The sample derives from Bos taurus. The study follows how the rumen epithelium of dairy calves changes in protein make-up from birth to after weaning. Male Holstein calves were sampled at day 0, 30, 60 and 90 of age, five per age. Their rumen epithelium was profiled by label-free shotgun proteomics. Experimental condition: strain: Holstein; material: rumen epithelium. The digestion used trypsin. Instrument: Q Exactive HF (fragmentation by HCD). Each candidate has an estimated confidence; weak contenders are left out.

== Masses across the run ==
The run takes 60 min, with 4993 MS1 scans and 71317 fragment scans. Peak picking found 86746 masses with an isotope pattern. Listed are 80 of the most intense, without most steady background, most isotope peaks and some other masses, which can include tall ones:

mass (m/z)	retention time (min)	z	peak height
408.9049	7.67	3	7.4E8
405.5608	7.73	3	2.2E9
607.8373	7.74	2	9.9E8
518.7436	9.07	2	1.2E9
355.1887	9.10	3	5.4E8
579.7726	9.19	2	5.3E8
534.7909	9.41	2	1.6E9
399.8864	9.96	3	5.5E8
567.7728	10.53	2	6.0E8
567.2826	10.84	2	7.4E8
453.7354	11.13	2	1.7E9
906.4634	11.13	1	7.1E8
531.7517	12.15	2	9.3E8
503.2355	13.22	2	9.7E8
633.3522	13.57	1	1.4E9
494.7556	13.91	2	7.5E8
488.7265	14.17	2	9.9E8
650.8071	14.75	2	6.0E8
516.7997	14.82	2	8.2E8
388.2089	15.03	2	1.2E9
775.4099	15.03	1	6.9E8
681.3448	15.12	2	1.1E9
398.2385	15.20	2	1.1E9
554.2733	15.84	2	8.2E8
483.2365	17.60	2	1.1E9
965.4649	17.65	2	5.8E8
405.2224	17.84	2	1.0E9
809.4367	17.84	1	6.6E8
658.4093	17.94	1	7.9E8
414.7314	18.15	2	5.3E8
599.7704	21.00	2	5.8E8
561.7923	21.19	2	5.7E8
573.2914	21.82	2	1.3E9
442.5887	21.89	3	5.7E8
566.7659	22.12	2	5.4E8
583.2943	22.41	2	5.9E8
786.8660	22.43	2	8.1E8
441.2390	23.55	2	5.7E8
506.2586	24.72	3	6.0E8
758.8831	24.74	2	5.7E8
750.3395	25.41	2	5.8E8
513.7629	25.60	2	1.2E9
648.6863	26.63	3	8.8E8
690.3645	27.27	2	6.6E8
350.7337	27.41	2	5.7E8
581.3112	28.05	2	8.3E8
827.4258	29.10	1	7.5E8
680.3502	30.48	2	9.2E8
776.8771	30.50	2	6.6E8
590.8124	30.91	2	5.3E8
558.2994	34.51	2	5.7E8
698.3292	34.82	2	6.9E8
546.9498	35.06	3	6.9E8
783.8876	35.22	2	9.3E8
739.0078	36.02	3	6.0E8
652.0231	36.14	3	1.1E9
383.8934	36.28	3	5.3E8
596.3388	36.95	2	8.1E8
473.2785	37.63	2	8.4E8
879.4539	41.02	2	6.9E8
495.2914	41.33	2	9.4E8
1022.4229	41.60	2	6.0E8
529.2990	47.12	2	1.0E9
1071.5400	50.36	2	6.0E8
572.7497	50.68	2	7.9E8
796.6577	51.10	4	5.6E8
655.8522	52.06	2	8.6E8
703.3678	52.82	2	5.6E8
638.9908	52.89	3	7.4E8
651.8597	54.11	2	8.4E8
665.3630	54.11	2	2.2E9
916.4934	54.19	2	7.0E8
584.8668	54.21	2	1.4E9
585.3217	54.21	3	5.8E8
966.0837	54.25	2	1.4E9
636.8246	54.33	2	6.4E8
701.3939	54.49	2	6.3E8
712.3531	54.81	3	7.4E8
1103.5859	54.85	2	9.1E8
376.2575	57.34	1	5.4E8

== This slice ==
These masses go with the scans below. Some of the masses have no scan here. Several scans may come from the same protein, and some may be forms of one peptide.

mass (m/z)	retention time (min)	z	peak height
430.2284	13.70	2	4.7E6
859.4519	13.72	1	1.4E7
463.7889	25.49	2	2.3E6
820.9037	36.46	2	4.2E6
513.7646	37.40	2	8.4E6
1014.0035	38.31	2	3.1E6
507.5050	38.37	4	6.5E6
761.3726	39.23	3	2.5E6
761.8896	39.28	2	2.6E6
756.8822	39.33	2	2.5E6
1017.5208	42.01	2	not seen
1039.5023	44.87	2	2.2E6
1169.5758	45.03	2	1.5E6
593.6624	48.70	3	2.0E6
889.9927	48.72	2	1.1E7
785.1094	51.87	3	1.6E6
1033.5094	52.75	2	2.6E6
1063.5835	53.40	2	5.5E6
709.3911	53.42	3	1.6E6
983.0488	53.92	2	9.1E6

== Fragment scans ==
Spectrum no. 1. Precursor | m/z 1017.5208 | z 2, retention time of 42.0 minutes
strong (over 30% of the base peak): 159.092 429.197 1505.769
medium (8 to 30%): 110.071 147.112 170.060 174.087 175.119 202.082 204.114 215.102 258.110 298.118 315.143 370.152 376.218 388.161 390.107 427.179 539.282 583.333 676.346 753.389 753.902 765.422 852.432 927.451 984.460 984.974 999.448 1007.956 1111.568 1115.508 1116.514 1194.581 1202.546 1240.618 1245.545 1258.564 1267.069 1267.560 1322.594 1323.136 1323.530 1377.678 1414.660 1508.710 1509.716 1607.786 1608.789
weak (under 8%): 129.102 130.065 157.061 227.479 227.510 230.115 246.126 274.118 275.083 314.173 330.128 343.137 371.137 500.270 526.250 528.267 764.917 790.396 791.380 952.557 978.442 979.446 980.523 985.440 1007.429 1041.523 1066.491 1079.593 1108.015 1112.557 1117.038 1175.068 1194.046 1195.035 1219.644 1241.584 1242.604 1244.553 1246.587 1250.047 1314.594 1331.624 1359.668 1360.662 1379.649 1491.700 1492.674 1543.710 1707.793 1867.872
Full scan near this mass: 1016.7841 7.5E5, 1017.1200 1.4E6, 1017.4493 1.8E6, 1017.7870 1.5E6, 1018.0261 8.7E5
Peak annotations:
y1 +K: 147.112
y4 +WHL: 583.333
y7 +GPD: 852.432
y8 +K: 980.523
y9 +V: 1079.593
y13: 1505.769
y13 2+: 753.389
b2 +VD: 215.102
b3 +V: 314.173
b4 +D: 429.197
b5 +V: 528.267
y1-H2O: 129.102
a5: 500.270
internal DVD: 330.128
internal DVPD: 427.179
internal PDVDV: 526.250
immonium H: 110.071
immonium W: 159.092
Putative peptide: VDVDVPDVDVKGPDWHLK via the M+1 peak, very strong, 99%
From: AHNAK nucleoprotein (AHNAK, A0A3Q1NE82)

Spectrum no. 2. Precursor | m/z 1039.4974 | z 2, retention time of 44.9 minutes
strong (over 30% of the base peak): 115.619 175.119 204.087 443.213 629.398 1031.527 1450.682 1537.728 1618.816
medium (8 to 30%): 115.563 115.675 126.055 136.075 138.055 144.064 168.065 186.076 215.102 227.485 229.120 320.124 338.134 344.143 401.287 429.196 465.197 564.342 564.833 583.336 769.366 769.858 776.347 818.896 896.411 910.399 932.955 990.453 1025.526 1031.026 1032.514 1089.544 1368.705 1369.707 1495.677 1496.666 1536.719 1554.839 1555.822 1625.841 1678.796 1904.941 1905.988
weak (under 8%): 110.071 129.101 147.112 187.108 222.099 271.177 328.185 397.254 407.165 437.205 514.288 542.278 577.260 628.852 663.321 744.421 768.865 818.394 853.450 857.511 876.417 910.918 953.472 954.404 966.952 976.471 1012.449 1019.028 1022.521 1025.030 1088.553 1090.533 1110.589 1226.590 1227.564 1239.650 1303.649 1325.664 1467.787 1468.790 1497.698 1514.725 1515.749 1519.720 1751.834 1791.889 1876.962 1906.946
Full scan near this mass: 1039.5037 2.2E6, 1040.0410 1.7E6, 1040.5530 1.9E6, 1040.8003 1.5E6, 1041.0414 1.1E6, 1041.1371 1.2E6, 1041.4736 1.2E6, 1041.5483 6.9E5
Peak annotations:
y1 +K: 147.112
y3 +HL: 397.254
y4 +W: 583.336
y9: 1088.553
y13: 1536.719
y13 2+: 768.865
y14 2+ +V: 818.394
b2 +VD: 215.102
b3 +I: 328.185
b4 +D: 443.213
b5 +V: 542.278
b7 +PD[+21.9819]: 776.347
b9 +VD: 990.453
b11 +VH: 1226.590
b14 +GPD: 1495.677
y1-H2O: 129.101
y13-NH3: 1519.720
a2: 187.108
a5: 514.288
immonium H: 110.071
Putative peptide: VDIDVPDVDVHGPDWHLK with a sodium ion in place of a proton (+21.982 Da); the site is not settled, weak, 40%
From: AHNAK nucleoprotein (AHNAK, A0A3Q1NE82), if the peptide is right

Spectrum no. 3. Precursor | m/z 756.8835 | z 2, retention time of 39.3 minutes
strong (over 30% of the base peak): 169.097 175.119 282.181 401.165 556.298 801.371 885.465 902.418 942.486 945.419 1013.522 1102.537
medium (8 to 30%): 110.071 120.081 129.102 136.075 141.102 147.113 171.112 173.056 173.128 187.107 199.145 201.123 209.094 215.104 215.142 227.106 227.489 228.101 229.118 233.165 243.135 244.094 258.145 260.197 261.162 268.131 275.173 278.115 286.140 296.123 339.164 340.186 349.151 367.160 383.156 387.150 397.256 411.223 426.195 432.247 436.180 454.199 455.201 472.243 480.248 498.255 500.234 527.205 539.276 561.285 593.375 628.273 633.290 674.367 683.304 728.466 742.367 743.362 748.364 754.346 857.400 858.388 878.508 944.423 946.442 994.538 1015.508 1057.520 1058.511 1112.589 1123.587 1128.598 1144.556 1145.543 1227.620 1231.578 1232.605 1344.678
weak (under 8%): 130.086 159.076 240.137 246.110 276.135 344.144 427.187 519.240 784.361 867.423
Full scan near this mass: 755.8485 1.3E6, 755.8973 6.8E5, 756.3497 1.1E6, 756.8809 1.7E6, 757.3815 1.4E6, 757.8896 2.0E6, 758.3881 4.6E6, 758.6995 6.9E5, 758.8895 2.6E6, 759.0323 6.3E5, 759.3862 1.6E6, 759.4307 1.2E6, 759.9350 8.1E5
Peak annotations:
y1 +K: 147.113
y2 +L: 260.197
y4 +GD: 432.247
y5 +E: 561.285
y6 +L: 674.367
y8 +PN: 885.465
y9 +G: 942.486
y10 +A: 1013.522
y11 +V: 1112.589
y12 +D: 1227.620
b2 +GD: 173.056
b3 +L: 286.140
b4 +D: 401.165
b5 +V: 500.234
y1-H2O: 129.102
y1-NH3: 130.086
y10-H2O 2+: 498.255
b3-H2O: 268.131
b4-H2O: 383.156
a3: 258.145
precursor-NH3 2+: 748.364
internal DLD: 344.144
Putative peptide: GDLDVAGPNLEGDLK, very strong, 99%
From: AHNAK nucleoprotein (AHNAK, A0A3Q1NE82)

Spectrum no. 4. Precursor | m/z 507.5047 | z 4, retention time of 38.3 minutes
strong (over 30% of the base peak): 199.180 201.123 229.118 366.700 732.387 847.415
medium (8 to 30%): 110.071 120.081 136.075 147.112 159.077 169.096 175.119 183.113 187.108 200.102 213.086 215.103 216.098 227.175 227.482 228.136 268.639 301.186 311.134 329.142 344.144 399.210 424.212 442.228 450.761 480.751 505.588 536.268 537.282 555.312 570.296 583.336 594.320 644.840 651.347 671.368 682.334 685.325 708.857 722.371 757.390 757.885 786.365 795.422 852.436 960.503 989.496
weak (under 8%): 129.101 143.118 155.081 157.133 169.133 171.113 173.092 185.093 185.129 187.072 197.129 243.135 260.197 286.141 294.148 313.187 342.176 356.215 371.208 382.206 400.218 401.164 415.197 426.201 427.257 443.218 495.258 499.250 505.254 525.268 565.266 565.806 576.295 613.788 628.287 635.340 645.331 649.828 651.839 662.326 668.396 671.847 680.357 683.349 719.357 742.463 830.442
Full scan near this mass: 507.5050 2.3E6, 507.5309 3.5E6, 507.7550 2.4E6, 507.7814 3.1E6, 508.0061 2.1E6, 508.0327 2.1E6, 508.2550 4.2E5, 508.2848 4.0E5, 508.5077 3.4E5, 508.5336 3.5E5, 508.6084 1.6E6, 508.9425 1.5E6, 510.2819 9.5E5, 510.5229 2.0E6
Peak annotations:
y1 +K: 147.112
y2 +L: 260.197
y4 +WH: 583.336
y6 +PD: 795.422
y7 +G: 852.436
y8 +H: 989.496
y8 2+: 495.258
y11 2+ +VNV: 651.347
y12 2+ +D: 708.857
y13 2+ +P: 757.390
y13 3+: 505.254
b2 +VD: 215.103
b4 +ID: 443.218
y1-H2O: 129.101
y5-H2O: 680.357
y9-NH3 2+: 536.268
a2: 187.108
immonium H: 110.071
y13 3+ M+1: 505.588
y13 2+ M+1: 757.885
Putative peptide: VDIDAPDVNVHGPDWHLK, very strong, 99%
From: AHNAK nucleoprotein (AHNAK, A0A3Q1NE82)

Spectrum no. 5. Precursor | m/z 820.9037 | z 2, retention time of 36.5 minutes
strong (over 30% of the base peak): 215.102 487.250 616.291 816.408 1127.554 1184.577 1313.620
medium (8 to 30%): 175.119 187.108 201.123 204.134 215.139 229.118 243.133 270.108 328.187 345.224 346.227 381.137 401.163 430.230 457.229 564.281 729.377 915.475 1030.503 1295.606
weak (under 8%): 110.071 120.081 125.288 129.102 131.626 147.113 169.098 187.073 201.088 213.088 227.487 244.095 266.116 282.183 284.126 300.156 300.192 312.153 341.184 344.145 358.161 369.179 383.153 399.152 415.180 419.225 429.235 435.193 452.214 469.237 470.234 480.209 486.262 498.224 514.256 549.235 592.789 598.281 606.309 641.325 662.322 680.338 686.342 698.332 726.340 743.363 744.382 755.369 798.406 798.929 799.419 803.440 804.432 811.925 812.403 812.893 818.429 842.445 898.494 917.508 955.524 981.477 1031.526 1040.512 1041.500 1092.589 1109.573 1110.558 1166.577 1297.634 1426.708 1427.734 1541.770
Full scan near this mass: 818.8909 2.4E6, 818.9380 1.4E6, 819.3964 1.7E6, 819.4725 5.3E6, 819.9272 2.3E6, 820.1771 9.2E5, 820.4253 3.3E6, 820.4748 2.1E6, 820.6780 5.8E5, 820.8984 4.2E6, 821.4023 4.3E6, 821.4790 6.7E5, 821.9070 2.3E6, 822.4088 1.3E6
Peak annotations:
y1 +K: 147.113
y2 +G: 204.134
y4 +PE: 430.230
y5 +G: 487.250
y6 +E: 616.291
y7 +L: 729.377
y8 +S: 816.408
y9 +V: 915.475
y10 +D: 1030.503
y11 +P: 1127.554
y11 2+: 564.281
y12 +G: 1184.577
y12 2+: 592.789
y13 +E: 1313.620
y14 +I: 1426.708
b2 +VD: 215.102
b3 +I: 328.187
b4 +E: 457.229
y1-H2O: 129.102
y5-H2O: 469.237
y6-H2O: 598.281
y8-H2O: 798.406
y12-H2O: 1166.577
y13-H2O: 1295.606
a2: 187.108
a3: 300.192
a4: 429.235
internal SL: 201.123
internal PD: 213.088
internal IE-CO: 215.139
internal DI: 229.118
internal IE: 243.133
internal GPD: 270.108
internal EGP: 284.126
internal IEG: 300.156
internal PDV: 312.153
internal DIE: 358.161
internal GPDV: 369.179
internal EGPD: 399.152
internal DIEG: 415.180
Putative peptide: VDIEGPDVSLEGPEGK, very strong, 99%
From: AHNAK nucleoprotein (AHNAK, A0A3Q1NE82)

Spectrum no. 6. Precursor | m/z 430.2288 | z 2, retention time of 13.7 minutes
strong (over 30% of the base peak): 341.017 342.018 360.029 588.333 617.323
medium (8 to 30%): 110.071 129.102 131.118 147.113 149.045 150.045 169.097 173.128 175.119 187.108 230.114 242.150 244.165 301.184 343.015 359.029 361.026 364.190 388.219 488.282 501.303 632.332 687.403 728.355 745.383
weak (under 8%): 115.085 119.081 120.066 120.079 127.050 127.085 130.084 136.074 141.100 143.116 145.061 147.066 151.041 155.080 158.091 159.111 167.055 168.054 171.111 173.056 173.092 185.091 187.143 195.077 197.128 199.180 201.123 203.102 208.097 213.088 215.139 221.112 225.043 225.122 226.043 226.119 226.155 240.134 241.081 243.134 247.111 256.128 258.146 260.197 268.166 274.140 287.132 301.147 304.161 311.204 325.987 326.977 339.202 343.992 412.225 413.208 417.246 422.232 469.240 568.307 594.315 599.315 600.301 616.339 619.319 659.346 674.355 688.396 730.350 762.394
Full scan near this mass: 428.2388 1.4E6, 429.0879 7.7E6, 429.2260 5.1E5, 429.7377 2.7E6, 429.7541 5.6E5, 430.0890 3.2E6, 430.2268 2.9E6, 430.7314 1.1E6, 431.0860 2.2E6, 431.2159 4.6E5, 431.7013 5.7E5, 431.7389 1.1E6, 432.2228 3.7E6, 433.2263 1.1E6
Peak annotations:
y1 +K: 147.113
y2 +P: 244.165
y3 +G: 301.184
y4 +S: 388.219
y5 +I: 501.303
y6 +S: 588.333
y7 +V: 687.403
b2 +GD: 173.056
y1-H2O: 129.102
y1-NH3: 130.084
y2-H2O: 226.155
y5-H2O 2+: 242.150
a2: 145.061
Putative peptide: GDVSISGPK, very strong, 99%
From: AHNAK nucleoprotein (AHNAK, A0A3Q1NE82)

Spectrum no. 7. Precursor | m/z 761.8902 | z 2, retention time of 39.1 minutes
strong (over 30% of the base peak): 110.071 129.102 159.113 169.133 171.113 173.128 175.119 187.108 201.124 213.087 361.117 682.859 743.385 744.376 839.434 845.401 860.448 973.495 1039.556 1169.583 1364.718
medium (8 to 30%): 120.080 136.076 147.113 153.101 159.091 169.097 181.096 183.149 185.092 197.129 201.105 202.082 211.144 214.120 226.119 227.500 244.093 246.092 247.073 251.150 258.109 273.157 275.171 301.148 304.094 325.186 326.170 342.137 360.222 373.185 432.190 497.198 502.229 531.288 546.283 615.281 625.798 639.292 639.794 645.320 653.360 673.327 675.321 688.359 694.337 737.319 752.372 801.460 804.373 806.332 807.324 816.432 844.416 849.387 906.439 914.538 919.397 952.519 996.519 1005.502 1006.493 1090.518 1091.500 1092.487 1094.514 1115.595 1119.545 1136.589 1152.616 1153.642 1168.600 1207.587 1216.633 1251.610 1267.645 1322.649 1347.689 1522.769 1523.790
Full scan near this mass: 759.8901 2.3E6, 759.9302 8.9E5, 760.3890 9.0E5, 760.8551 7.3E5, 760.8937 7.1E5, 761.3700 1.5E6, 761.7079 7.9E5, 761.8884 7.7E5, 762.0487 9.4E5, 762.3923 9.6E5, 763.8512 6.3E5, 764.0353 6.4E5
Peak annotations:
y1 +K: 147.113
y3 +NV: 360.222
y6 +GHV: 653.360
y8 +GE: 839.434
y9 +L: 952.519
y10 +S: 1039.556
y11 +I: 1152.616
y12 +D: 1267.645
y13 +P: 1364.718
y13 2+: 682.859
y1-H2O: 129.102
y13-NH3: 1347.689
precursor: 1522.769
immonium H: 110.071
Putative peptide: SAPDISLGEGHVNVK, very strong, 99%
From: AHNAK nucleoprotein (AHNAK, A0A3Q1NE82)

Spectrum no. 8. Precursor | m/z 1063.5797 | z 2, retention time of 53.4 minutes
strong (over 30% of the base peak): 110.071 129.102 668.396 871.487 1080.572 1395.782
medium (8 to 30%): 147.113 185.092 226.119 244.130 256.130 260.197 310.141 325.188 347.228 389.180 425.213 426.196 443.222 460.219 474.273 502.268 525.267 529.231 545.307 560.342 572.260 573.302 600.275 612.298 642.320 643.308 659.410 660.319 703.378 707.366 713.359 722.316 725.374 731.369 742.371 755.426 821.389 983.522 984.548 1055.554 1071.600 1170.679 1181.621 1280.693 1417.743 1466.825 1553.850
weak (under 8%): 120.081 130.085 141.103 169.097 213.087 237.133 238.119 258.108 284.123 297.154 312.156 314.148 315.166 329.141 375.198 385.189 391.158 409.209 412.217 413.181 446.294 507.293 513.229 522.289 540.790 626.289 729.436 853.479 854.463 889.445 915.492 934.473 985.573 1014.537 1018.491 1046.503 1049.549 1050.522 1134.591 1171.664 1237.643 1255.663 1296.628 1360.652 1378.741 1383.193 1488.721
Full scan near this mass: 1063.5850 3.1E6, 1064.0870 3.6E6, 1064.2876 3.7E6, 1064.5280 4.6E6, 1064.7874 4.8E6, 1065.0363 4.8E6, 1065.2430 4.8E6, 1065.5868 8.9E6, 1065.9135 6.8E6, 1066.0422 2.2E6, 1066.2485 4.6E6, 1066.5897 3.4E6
Peak annotations:
y1 +K: 147.113
y2 +L: 260.197
y3 +S: 347.228
y4 +V: 446.294
y5 +N: 560.342
y6 +V: 659.410
y8 +PD: 871.487
y10 +SI: 1071.600
y11 +V: 1170.679
y13 +PQ: 1395.782
y14 +A: 1466.825
y15 +S: 1553.850
b2 +AP: 169.097
b3 +S: 256.130
b5 +FG: 460.219
b6 +I: 573.302
b8 +SA: 731.369
b11 +PQV: 1055.554
b13 +SI: 1255.663
y1-H2O: 129.102
y1-NH3: 130.085
y8-H2O: 853.479
y8-NH3: 854.463
y13-NH3: 1378.741
b3-H2O: 238.119
b4-H2O: 385.189
b7-H2O: 642.320
b8-H2O: 713.359
b13-H2O: 1237.643
a2: 141.103
a6: 545.307
a8: 703.378
internal APQ: 297.154
internal PDV: 312.156
internal QVS: 315.166
internal PQV: 325.188
internal PSFG: 389.180
internal PQVS: 412.217
internal PDVN: 426.196
internal PSFGI: 502.268
internal PDVNV: 525.267
internal PDVNVS: 612.298
immonium F: 120.081
Putative peptide: APSFGISAPQVSIPDVNVSLK, very strong, 99%
From: AHNAK nucleoprotein (AHNAK, A0A3Q1NE82)

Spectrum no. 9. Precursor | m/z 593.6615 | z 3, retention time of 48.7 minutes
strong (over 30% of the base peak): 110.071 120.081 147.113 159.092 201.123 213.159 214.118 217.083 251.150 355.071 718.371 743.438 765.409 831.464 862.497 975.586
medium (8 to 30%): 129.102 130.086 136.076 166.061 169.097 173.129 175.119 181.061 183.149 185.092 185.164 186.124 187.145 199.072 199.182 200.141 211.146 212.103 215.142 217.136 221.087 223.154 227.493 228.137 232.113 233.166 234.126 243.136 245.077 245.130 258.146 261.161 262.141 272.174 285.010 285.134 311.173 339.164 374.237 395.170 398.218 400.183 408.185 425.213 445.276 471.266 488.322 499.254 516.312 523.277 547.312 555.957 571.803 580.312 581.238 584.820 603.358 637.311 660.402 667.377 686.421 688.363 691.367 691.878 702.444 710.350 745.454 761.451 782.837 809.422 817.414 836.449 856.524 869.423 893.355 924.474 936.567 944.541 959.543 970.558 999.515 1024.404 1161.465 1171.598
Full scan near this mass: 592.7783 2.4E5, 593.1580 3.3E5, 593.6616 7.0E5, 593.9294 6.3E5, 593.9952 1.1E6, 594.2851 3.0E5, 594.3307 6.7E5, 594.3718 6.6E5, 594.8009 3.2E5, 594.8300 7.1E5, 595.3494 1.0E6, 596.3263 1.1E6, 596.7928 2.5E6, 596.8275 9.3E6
Peak annotations:
y1 +K: 147.113
y3 +NL: 374.237
y4 +A: 445.276
y5 +A: 516.312
y7 +GL: 686.421
y8 +G: 743.438
y9 +I: 856.524
y10 +N: 970.558
b2 +VN: 214.118
b5 +VDA: 499.254
b7 +PN: 710.350
b8 +V: 809.422
y1-H2O: 129.102
y1-NH3: 130.086
y17-H2O 2+: 831.464
a2: 186.124
Putative peptide: VNVDAPNVNIGGLAANLK, very strong, 99%
From: AHNAK nucleoprotein (AHNAK, A0A3Q1NE82)

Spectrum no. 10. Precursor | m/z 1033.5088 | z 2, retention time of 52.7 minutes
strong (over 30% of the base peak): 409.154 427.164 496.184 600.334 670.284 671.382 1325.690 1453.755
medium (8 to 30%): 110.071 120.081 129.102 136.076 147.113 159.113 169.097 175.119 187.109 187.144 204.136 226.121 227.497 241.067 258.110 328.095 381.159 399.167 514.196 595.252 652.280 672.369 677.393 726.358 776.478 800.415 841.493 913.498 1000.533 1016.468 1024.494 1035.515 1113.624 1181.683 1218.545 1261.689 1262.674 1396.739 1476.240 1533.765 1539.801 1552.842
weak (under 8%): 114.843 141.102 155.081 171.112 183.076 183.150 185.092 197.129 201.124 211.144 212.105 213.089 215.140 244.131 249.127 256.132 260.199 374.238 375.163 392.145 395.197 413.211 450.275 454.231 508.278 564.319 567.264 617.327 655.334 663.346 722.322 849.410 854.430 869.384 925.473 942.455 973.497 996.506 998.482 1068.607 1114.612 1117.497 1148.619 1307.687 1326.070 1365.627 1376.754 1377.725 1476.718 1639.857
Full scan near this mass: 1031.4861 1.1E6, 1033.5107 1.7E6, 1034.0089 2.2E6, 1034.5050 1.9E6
Peak annotations:
y1 +K: 147.113
y2 +I: 260.199
y4 +GG: 374.238
y6 +PE: 600.334
y7 +A: 671.382
y8 +E: 800.415
y9 +L: 913.498
y10 +S: 1000.533
y11 +L: 1113.624
y13 +PD: 1325.690
y13 2+: 663.346
y14 +A: 1396.739
y15 +G: 1453.755
y16 +V: 1552.842
y17 +S: 1639.857
b2 +C[+39.9949]P: 241.067
b3 +S: 328.095
b4 +V: 427.164
b5 +S: 514.196
b7 +VG: 670.284
y1-H2O: 129.102
y13-H2O: 1307.687
b4-H2O: 409.154
b5-H2O: 496.184
b6-H2O: 595.252
b7-H2O: 652.280
a4: 399.167
precursor-H2O 2+: 1024.494
internal AP-CO: 141.102
internal SV-CO: 159.113
internal AP: 169.097
internal GI: 171.112
internal PS: 185.092
internal SV: 187.109
internal LS: 201.124
internal PD: 213.089
internal GAP: 226.121
internal SVG: 244.131
internal PEGGI: 454.231
internal PDLSLE: 655.334
Putative peptide: C[+39.9949]PSVSVGAPDLSLEAPEGGIK, moderate, 75%
From: AHNAK nucleoprotein (AHNAK, A0A3Q1NE82), if the peptide is right

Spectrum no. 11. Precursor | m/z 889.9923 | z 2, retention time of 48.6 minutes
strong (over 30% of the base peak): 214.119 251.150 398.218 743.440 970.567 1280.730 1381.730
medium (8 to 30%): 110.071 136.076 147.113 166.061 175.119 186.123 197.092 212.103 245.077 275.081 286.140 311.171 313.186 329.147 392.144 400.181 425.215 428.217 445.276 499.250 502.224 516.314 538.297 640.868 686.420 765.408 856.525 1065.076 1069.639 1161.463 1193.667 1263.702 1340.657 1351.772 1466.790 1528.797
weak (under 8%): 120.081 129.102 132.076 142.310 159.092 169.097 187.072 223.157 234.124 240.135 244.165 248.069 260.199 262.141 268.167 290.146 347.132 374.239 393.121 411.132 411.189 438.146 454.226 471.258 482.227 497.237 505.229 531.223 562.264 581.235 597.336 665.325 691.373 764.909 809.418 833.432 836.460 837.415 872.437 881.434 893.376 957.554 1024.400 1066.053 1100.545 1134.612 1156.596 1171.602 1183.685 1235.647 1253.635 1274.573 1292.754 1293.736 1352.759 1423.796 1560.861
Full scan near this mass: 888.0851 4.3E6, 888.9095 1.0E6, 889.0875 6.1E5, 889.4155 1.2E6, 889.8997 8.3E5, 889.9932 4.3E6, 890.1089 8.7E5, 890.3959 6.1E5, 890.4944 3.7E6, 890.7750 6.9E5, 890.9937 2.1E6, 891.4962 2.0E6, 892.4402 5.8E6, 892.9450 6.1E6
Same neutral mass as scan 9, in a different charge state and at about the same time. Recurring here: scan 9's y1, y3, y4, y5, y7, y8, y9 and y10.
Peak annotations:
y1 +K: 147.113
y2 +L: 260.199
y3 +N: 374.239
y4 +A: 445.276
y5 +A: 516.314
y7 +GL: 686.420
y8 +G: 743.440
y9 +I: 856.525
y10 +N: 970.567
y11 +V: 1069.639
y12 +N: 1183.685
y13 +P: 1280.730
y13 2+: 640.868
y14 +A: 1351.772
y15 +D: 1466.790
b2 +VN: 214.119
b3 +V: 313.186
b4 +D: 428.217
b5 +A: 499.250
b8 +PNV: 809.418
y1-H2O: 129.102
y13-NH3: 1263.702
b2-NH3: 197.092
b4-NH3: 411.189
b5-NH3: 482.227
a2: 186.123
a5: 471.258
internal AP: 169.097
internal DA: 187.072
internal PN: 212.103
internal VDA: 286.140
internal PNV: 311.171
internal NVD: 329.147
internal NVDA: 400.181
internal PNVN: 425.215
internal PNVNI: 538.297
Putative peptide: VNVDAPNVNIGGLAANLK, very strong, 99%
From: AHNAK nucleoprotein (AHNAK, A0A3Q1NE82)

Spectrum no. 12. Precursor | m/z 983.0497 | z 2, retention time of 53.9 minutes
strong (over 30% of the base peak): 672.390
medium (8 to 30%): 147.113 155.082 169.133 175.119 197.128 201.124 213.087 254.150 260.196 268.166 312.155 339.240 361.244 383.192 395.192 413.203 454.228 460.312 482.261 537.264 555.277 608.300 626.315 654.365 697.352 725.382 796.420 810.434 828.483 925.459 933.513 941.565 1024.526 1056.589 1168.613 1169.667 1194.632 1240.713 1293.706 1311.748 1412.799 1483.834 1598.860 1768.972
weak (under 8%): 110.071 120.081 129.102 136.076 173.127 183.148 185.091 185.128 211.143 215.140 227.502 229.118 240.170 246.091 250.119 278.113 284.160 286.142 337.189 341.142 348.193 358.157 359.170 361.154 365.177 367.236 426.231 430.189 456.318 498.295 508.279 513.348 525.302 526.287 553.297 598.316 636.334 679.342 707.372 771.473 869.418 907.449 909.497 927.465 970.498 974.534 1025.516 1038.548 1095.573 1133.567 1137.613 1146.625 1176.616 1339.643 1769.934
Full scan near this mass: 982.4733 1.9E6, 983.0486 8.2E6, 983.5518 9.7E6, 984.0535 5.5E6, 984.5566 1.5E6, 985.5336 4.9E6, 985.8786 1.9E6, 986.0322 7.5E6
Peak annotations:
y1 +K: 147.113
y2 +L: 260.196
y3 +T: 361.244
y4 +V: 460.312
y6 +PD: 672.390
y8 +GV: 828.483
y9 +I: 941.565
y10 +D: 1056.589
y11 +L: 1169.667
y12 +A: 1240.713
y13 +A: 1311.748
y14 +T: 1412.799
y15 +A: 1483.834
y16 +D: 1598.860
y18 +GI: 1768.972
y19 2+ +P: 933.513
b2 +VP: 197.128
b3 +G: 254.150
b4 +I: 367.236
b5 +D: 482.261
b6 +A: 553.297
b8 +TA: 725.382
b9 +A: 796.420
b10 +L: 909.497
b11 +D: 1024.526
b12 +I: 1137.613
b13 +G: 1194.632
b14 +V: 1293.706
y1-H2O: 129.102
b7-H2O: 636.334
b8-H2O: 707.372
b13-H2O: 1176.616
a2: 169.133
a4: 339.240
a6: 525.302
precursor-NH3 2+: 974.534
internal PG: 155.082
internal VT-CO: 173.127
internal PD-CO: 185.091
internal AL: 185.128
internal VT: 201.124
internal PD: 213.087
internal TL: 215.140
internal ID: 229.118
internal PGI: 268.166
internal GID: 286.142
internal VPD: 312.155
internal PGID: 383.192
internal PDVT: 413.203
internal PGIDA: 454.228
internal PDVTL: 526.287
internal PGIDAT: 555.277
Putative peptide: VPGIDATAALDIGVPDVTLK, very strong, 99%
From: AHNAK nucleoprotein (AHNAK, A0A3Q1NE82)

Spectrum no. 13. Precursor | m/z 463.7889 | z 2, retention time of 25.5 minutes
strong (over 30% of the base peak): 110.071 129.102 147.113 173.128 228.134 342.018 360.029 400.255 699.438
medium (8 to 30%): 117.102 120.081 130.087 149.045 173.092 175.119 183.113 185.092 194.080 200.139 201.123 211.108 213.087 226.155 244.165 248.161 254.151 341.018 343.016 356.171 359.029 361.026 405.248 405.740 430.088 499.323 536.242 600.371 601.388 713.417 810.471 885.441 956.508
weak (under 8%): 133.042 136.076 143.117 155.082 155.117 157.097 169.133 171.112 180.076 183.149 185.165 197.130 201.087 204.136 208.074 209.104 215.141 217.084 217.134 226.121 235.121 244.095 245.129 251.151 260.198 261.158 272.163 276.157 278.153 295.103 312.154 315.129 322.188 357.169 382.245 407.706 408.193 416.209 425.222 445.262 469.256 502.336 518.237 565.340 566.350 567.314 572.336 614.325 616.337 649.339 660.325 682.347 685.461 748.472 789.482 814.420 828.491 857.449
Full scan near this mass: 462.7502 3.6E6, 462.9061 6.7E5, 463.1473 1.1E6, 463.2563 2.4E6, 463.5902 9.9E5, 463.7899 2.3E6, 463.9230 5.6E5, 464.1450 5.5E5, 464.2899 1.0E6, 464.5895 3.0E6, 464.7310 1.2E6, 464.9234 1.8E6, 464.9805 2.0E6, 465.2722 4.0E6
Peak annotations:
y1 +K: 147.113
y4 +PGV: 400.255
y5 +V: 499.323
y6 +T: 600.371
y7 +V: 699.438
b2 +VQ: 228.134
y1-H2O: 129.102
y1-NH3: 130.087
y4-H2O: 382.245
y8-NH3: 810.471
y8-H2O 2+: 405.248
y8-NH3 2+: 405.740
b2-NH3: 211.108
a2: 200.139
internal VPG: 254.151
Putative peptide: VQVTVPGVK, very strong, 99%
From: AHNAK nucleoprotein (AHNAK, A0A3Q1NE82)

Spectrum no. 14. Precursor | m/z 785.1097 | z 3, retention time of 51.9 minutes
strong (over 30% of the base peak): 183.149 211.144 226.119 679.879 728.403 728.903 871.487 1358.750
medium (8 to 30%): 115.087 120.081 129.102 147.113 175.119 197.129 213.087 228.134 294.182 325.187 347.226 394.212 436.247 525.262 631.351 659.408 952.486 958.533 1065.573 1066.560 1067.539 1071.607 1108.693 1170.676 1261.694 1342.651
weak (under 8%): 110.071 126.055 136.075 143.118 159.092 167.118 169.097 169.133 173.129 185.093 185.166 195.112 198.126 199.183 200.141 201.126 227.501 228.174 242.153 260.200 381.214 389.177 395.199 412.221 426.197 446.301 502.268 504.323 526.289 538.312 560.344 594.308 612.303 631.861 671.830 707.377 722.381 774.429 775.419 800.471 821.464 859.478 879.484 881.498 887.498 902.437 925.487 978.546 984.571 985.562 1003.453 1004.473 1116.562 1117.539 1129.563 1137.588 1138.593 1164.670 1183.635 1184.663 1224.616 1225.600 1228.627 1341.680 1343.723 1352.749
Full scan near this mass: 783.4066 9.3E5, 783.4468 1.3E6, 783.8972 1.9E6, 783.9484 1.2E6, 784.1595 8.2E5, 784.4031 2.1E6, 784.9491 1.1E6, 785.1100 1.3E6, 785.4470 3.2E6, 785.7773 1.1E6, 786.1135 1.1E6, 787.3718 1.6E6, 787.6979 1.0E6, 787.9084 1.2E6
Against scan 8, the neutral mass is about 227.16 Da heavier. The peaks in common include scan 8's y2, y3, y4, y5, y6, y8, y10 and y11. Moved by the same mass: scan 8's b6 to 800.471 (b8 here), b8 to 958.533 (b10 here).
Peak annotations:
y1 +K: 147.113
y2 +L: 260.200
y3 +S: 347.226
y4 +V: 446.301
y5 +N: 560.344
y6 +V: 659.408
y7 +D: 774.429
y8 +P: 871.487
y8 2+: 436.247
y9 +I: 984.571
y10 +S: 1071.607
y11 +V: 1170.676
b2 +VK: 228.174
b5 2+ +APS: 242.153
b8 +FGI: 800.471
b9 +S: 887.498
b10 +A: 958.533
b12 +PQ: 1183.635
y1-H2O: 129.102
b2-NH3: 211.144
internal PQV: 325.187
internal PQVS: 412.221
internal PDVN: 426.197
internal PSFGI: 502.268
internal PDVNVS: 612.303
immonium F: 120.081
Putative peptide: VKAPSFGISAPQVSIPDVNVSLK, very strong, 99%
From: AHNAK nucleoprotein (AHNAK, A0A3Q1NE82)
Looks chimeric with: IPPPVIMVQNVSFK/2 at m/z 784.95, with y2 294.182, y3 381.214, y6 722.381, y8 952.486, y9 1065.573, y11 1261.694, y12 1358.750

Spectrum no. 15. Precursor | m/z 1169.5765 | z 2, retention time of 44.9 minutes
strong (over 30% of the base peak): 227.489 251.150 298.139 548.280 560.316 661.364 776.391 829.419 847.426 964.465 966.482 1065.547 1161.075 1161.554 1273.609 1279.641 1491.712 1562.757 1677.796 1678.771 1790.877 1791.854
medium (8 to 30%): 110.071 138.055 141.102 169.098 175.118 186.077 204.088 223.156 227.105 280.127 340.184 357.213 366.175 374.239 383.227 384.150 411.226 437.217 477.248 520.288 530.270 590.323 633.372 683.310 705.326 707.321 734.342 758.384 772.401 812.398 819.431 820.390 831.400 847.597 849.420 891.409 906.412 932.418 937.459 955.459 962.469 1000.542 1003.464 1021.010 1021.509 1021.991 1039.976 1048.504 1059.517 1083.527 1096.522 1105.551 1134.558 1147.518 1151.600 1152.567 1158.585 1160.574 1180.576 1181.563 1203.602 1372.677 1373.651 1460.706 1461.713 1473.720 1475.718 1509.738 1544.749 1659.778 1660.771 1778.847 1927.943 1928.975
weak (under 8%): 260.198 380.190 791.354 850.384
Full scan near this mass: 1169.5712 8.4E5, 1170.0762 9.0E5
Peak annotations:
y2 +LK: 260.198
y3 +N: 374.239
y4 +W: 560.316
y6 +PD: 772.401
y7 +G: 829.419
y8 +H: 966.482
y9 +V: 1065.547
y10 +D: 1180.576
y11 +V: 1279.641
y13 +PD: 1491.712
y14 +A: 1562.757
y15 +D: 1677.796
y16 +L: 1790.877
y17 +H: 1927.943
y17 2+: 964.465
y18 2+ +I: 1021.010
b2 +AP: 169.098
b3 +E: 298.139
b4 +I: 411.226
b5 +H: 548.280
b6 +L: 661.364
b7 +D: 776.391
b8 +A: 847.426
b10 +PD: 1059.517
b11 +V: 1158.585
b12 +D: 1273.609
b13 +V: 1372.677
b14 +H: 1509.738
b17 +GPD: 1778.847
b19 2+ +WN: 1039.976
b20 2+ +L: 1096.522
y3-NH3: 357.213
y7-NH3: 812.398
y9-NH3: 1048.504
y13-H2O: 1473.720
y14-H2O: 1544.749
y15-H2O: 1659.778
y15-NH3: 1660.771
y17-H2O 2+: 955.459
b3-H2O: 280.127
b5-H2O: 530.270
b7-H2O: 758.384
a2: 141.102
a4: 383.227
a5: 520.288
a6: 633.372
a8: 819.431
precursor-H2O 2+: 1160.574
precursor-NH3 2+: 1161.075
internal IH-CO: 223.156
internal PE: 227.105
internal IH: 251.150
internal PEI: 340.184
internal HLD: 366.175
internal EIH: 380.190
internal HLDA: 437.217
internal PEIH: 477.248
immonium H: 110.071
y18 2+ M+1: 1021.509
Putative peptide: APEIHLDAPDVDVHGPDWNLK, very strong, 99%
From: AHNAK nucleoprotein (AHNAK, A0A3Q1NE82)

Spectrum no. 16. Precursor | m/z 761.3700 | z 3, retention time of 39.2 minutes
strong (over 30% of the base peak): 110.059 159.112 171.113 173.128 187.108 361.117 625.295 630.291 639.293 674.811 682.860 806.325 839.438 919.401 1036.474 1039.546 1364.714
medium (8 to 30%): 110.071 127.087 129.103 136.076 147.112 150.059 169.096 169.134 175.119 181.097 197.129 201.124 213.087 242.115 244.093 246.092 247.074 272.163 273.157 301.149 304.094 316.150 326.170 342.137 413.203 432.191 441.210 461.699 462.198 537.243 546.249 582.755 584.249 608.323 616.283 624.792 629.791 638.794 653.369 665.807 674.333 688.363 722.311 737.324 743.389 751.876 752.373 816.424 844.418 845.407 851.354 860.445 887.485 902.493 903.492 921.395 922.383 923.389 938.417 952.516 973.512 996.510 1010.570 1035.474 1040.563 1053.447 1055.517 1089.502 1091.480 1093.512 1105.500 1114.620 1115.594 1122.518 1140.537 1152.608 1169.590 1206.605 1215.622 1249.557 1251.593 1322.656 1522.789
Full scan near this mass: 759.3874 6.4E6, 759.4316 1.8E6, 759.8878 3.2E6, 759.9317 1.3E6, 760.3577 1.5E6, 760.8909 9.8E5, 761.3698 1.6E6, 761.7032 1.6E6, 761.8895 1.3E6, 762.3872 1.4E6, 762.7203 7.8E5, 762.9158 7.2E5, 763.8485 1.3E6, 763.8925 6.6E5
Compared with scan 7, the neutral mass is about 759.32 Da heavier. Recurring here: scan 7's y1, y6, y8, y9, y10, y13 and y13 2+.
Peak annotations:
y1 +K: 147.112
y6: 653.369
y8 +GE: 839.438
y9 +L: 952.516
y10 +S: 1039.546
y13 +PDI: 1364.714
y13 2+: 682.860
y15 +SA: 1522.789
b3 +GGM: 246.092
b4 +D: 361.117
y1-H2O: 129.103
immonium H: 110.071
Putative peptide: GGMDVSGGVSAPDISLGEGHVNVK, strong, 90%
From: AHNAK nucleoprotein (AHNAK, A0A3Q1NE82)

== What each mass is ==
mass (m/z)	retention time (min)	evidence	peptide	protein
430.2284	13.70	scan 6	GDVSISGPK	AHNAK
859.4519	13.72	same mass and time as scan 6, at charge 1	GDVSISGPK	AHNAK
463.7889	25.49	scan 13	VQVTVPGVK	AHNAK
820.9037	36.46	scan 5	VDIEGPDVSLEGPEGK	AHNAK
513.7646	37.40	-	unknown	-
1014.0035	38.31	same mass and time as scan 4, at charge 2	VDIDAPDVNVHGPDWHLK	AHNAK
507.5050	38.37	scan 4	VDIDAPDVNVHGPDWHLK	AHNAK
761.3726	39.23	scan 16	GGMDVSGGVSAPDISLGEGHVNVK	AHNAK
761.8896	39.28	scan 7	SAPDISLGEGHVNVK	AHNAK
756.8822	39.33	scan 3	GDLDVAGPNLEGDLK	AHNAK
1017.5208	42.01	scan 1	VDVDVPDVDVKGPDWHLK via the M+1 peak	AHNAK
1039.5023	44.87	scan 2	VDIDVPDVDVHGPDWHLK with a sodium ion in place of a proton (+21.982 Da); the site is not settled (only a guess)	AHNAK, if the peptide is right
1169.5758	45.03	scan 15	APEIHLDAPDVDVHGPDWNLK	AHNAK
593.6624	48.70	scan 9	VNVDAPNVNIGGLAANLK	AHNAK
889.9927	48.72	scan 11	VNVDAPNVNIGGLAANLK	AHNAK
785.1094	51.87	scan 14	VKAPSFGISAPQVSIPDVNVSLK	AHNAK
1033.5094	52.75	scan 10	C[+39.9949]PSVSVGAPDLSLEAPEGGIK (uncertain)	AHNAK, if the peptide is right
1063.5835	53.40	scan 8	APSFGISAPQVSIPDVNVSLK	AHNAK
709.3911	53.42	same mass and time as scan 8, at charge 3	APSFGISAPQVSIPDVNVSLK	AHNAK
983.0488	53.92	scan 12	VPGIDATAALDIGVPDVTLK	AHNAK

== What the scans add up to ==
- Scans 1, 3, 4, 5, 6, 7, 8, 9, 11, 12, 13, 14, 15 and 16: 13 peptides of AHNAK nucleoprotein (AHNAK, A0A3Q1NE82). These scans cover residues 246-254, 657-683, 1238-1255, 2854-2869, 3227-3241, 3249-3269, 3784-3801, 4926-4948, 5089-5108 and 5318-5341 of its 5640 residues. Scans 2 and 10 may belong here too.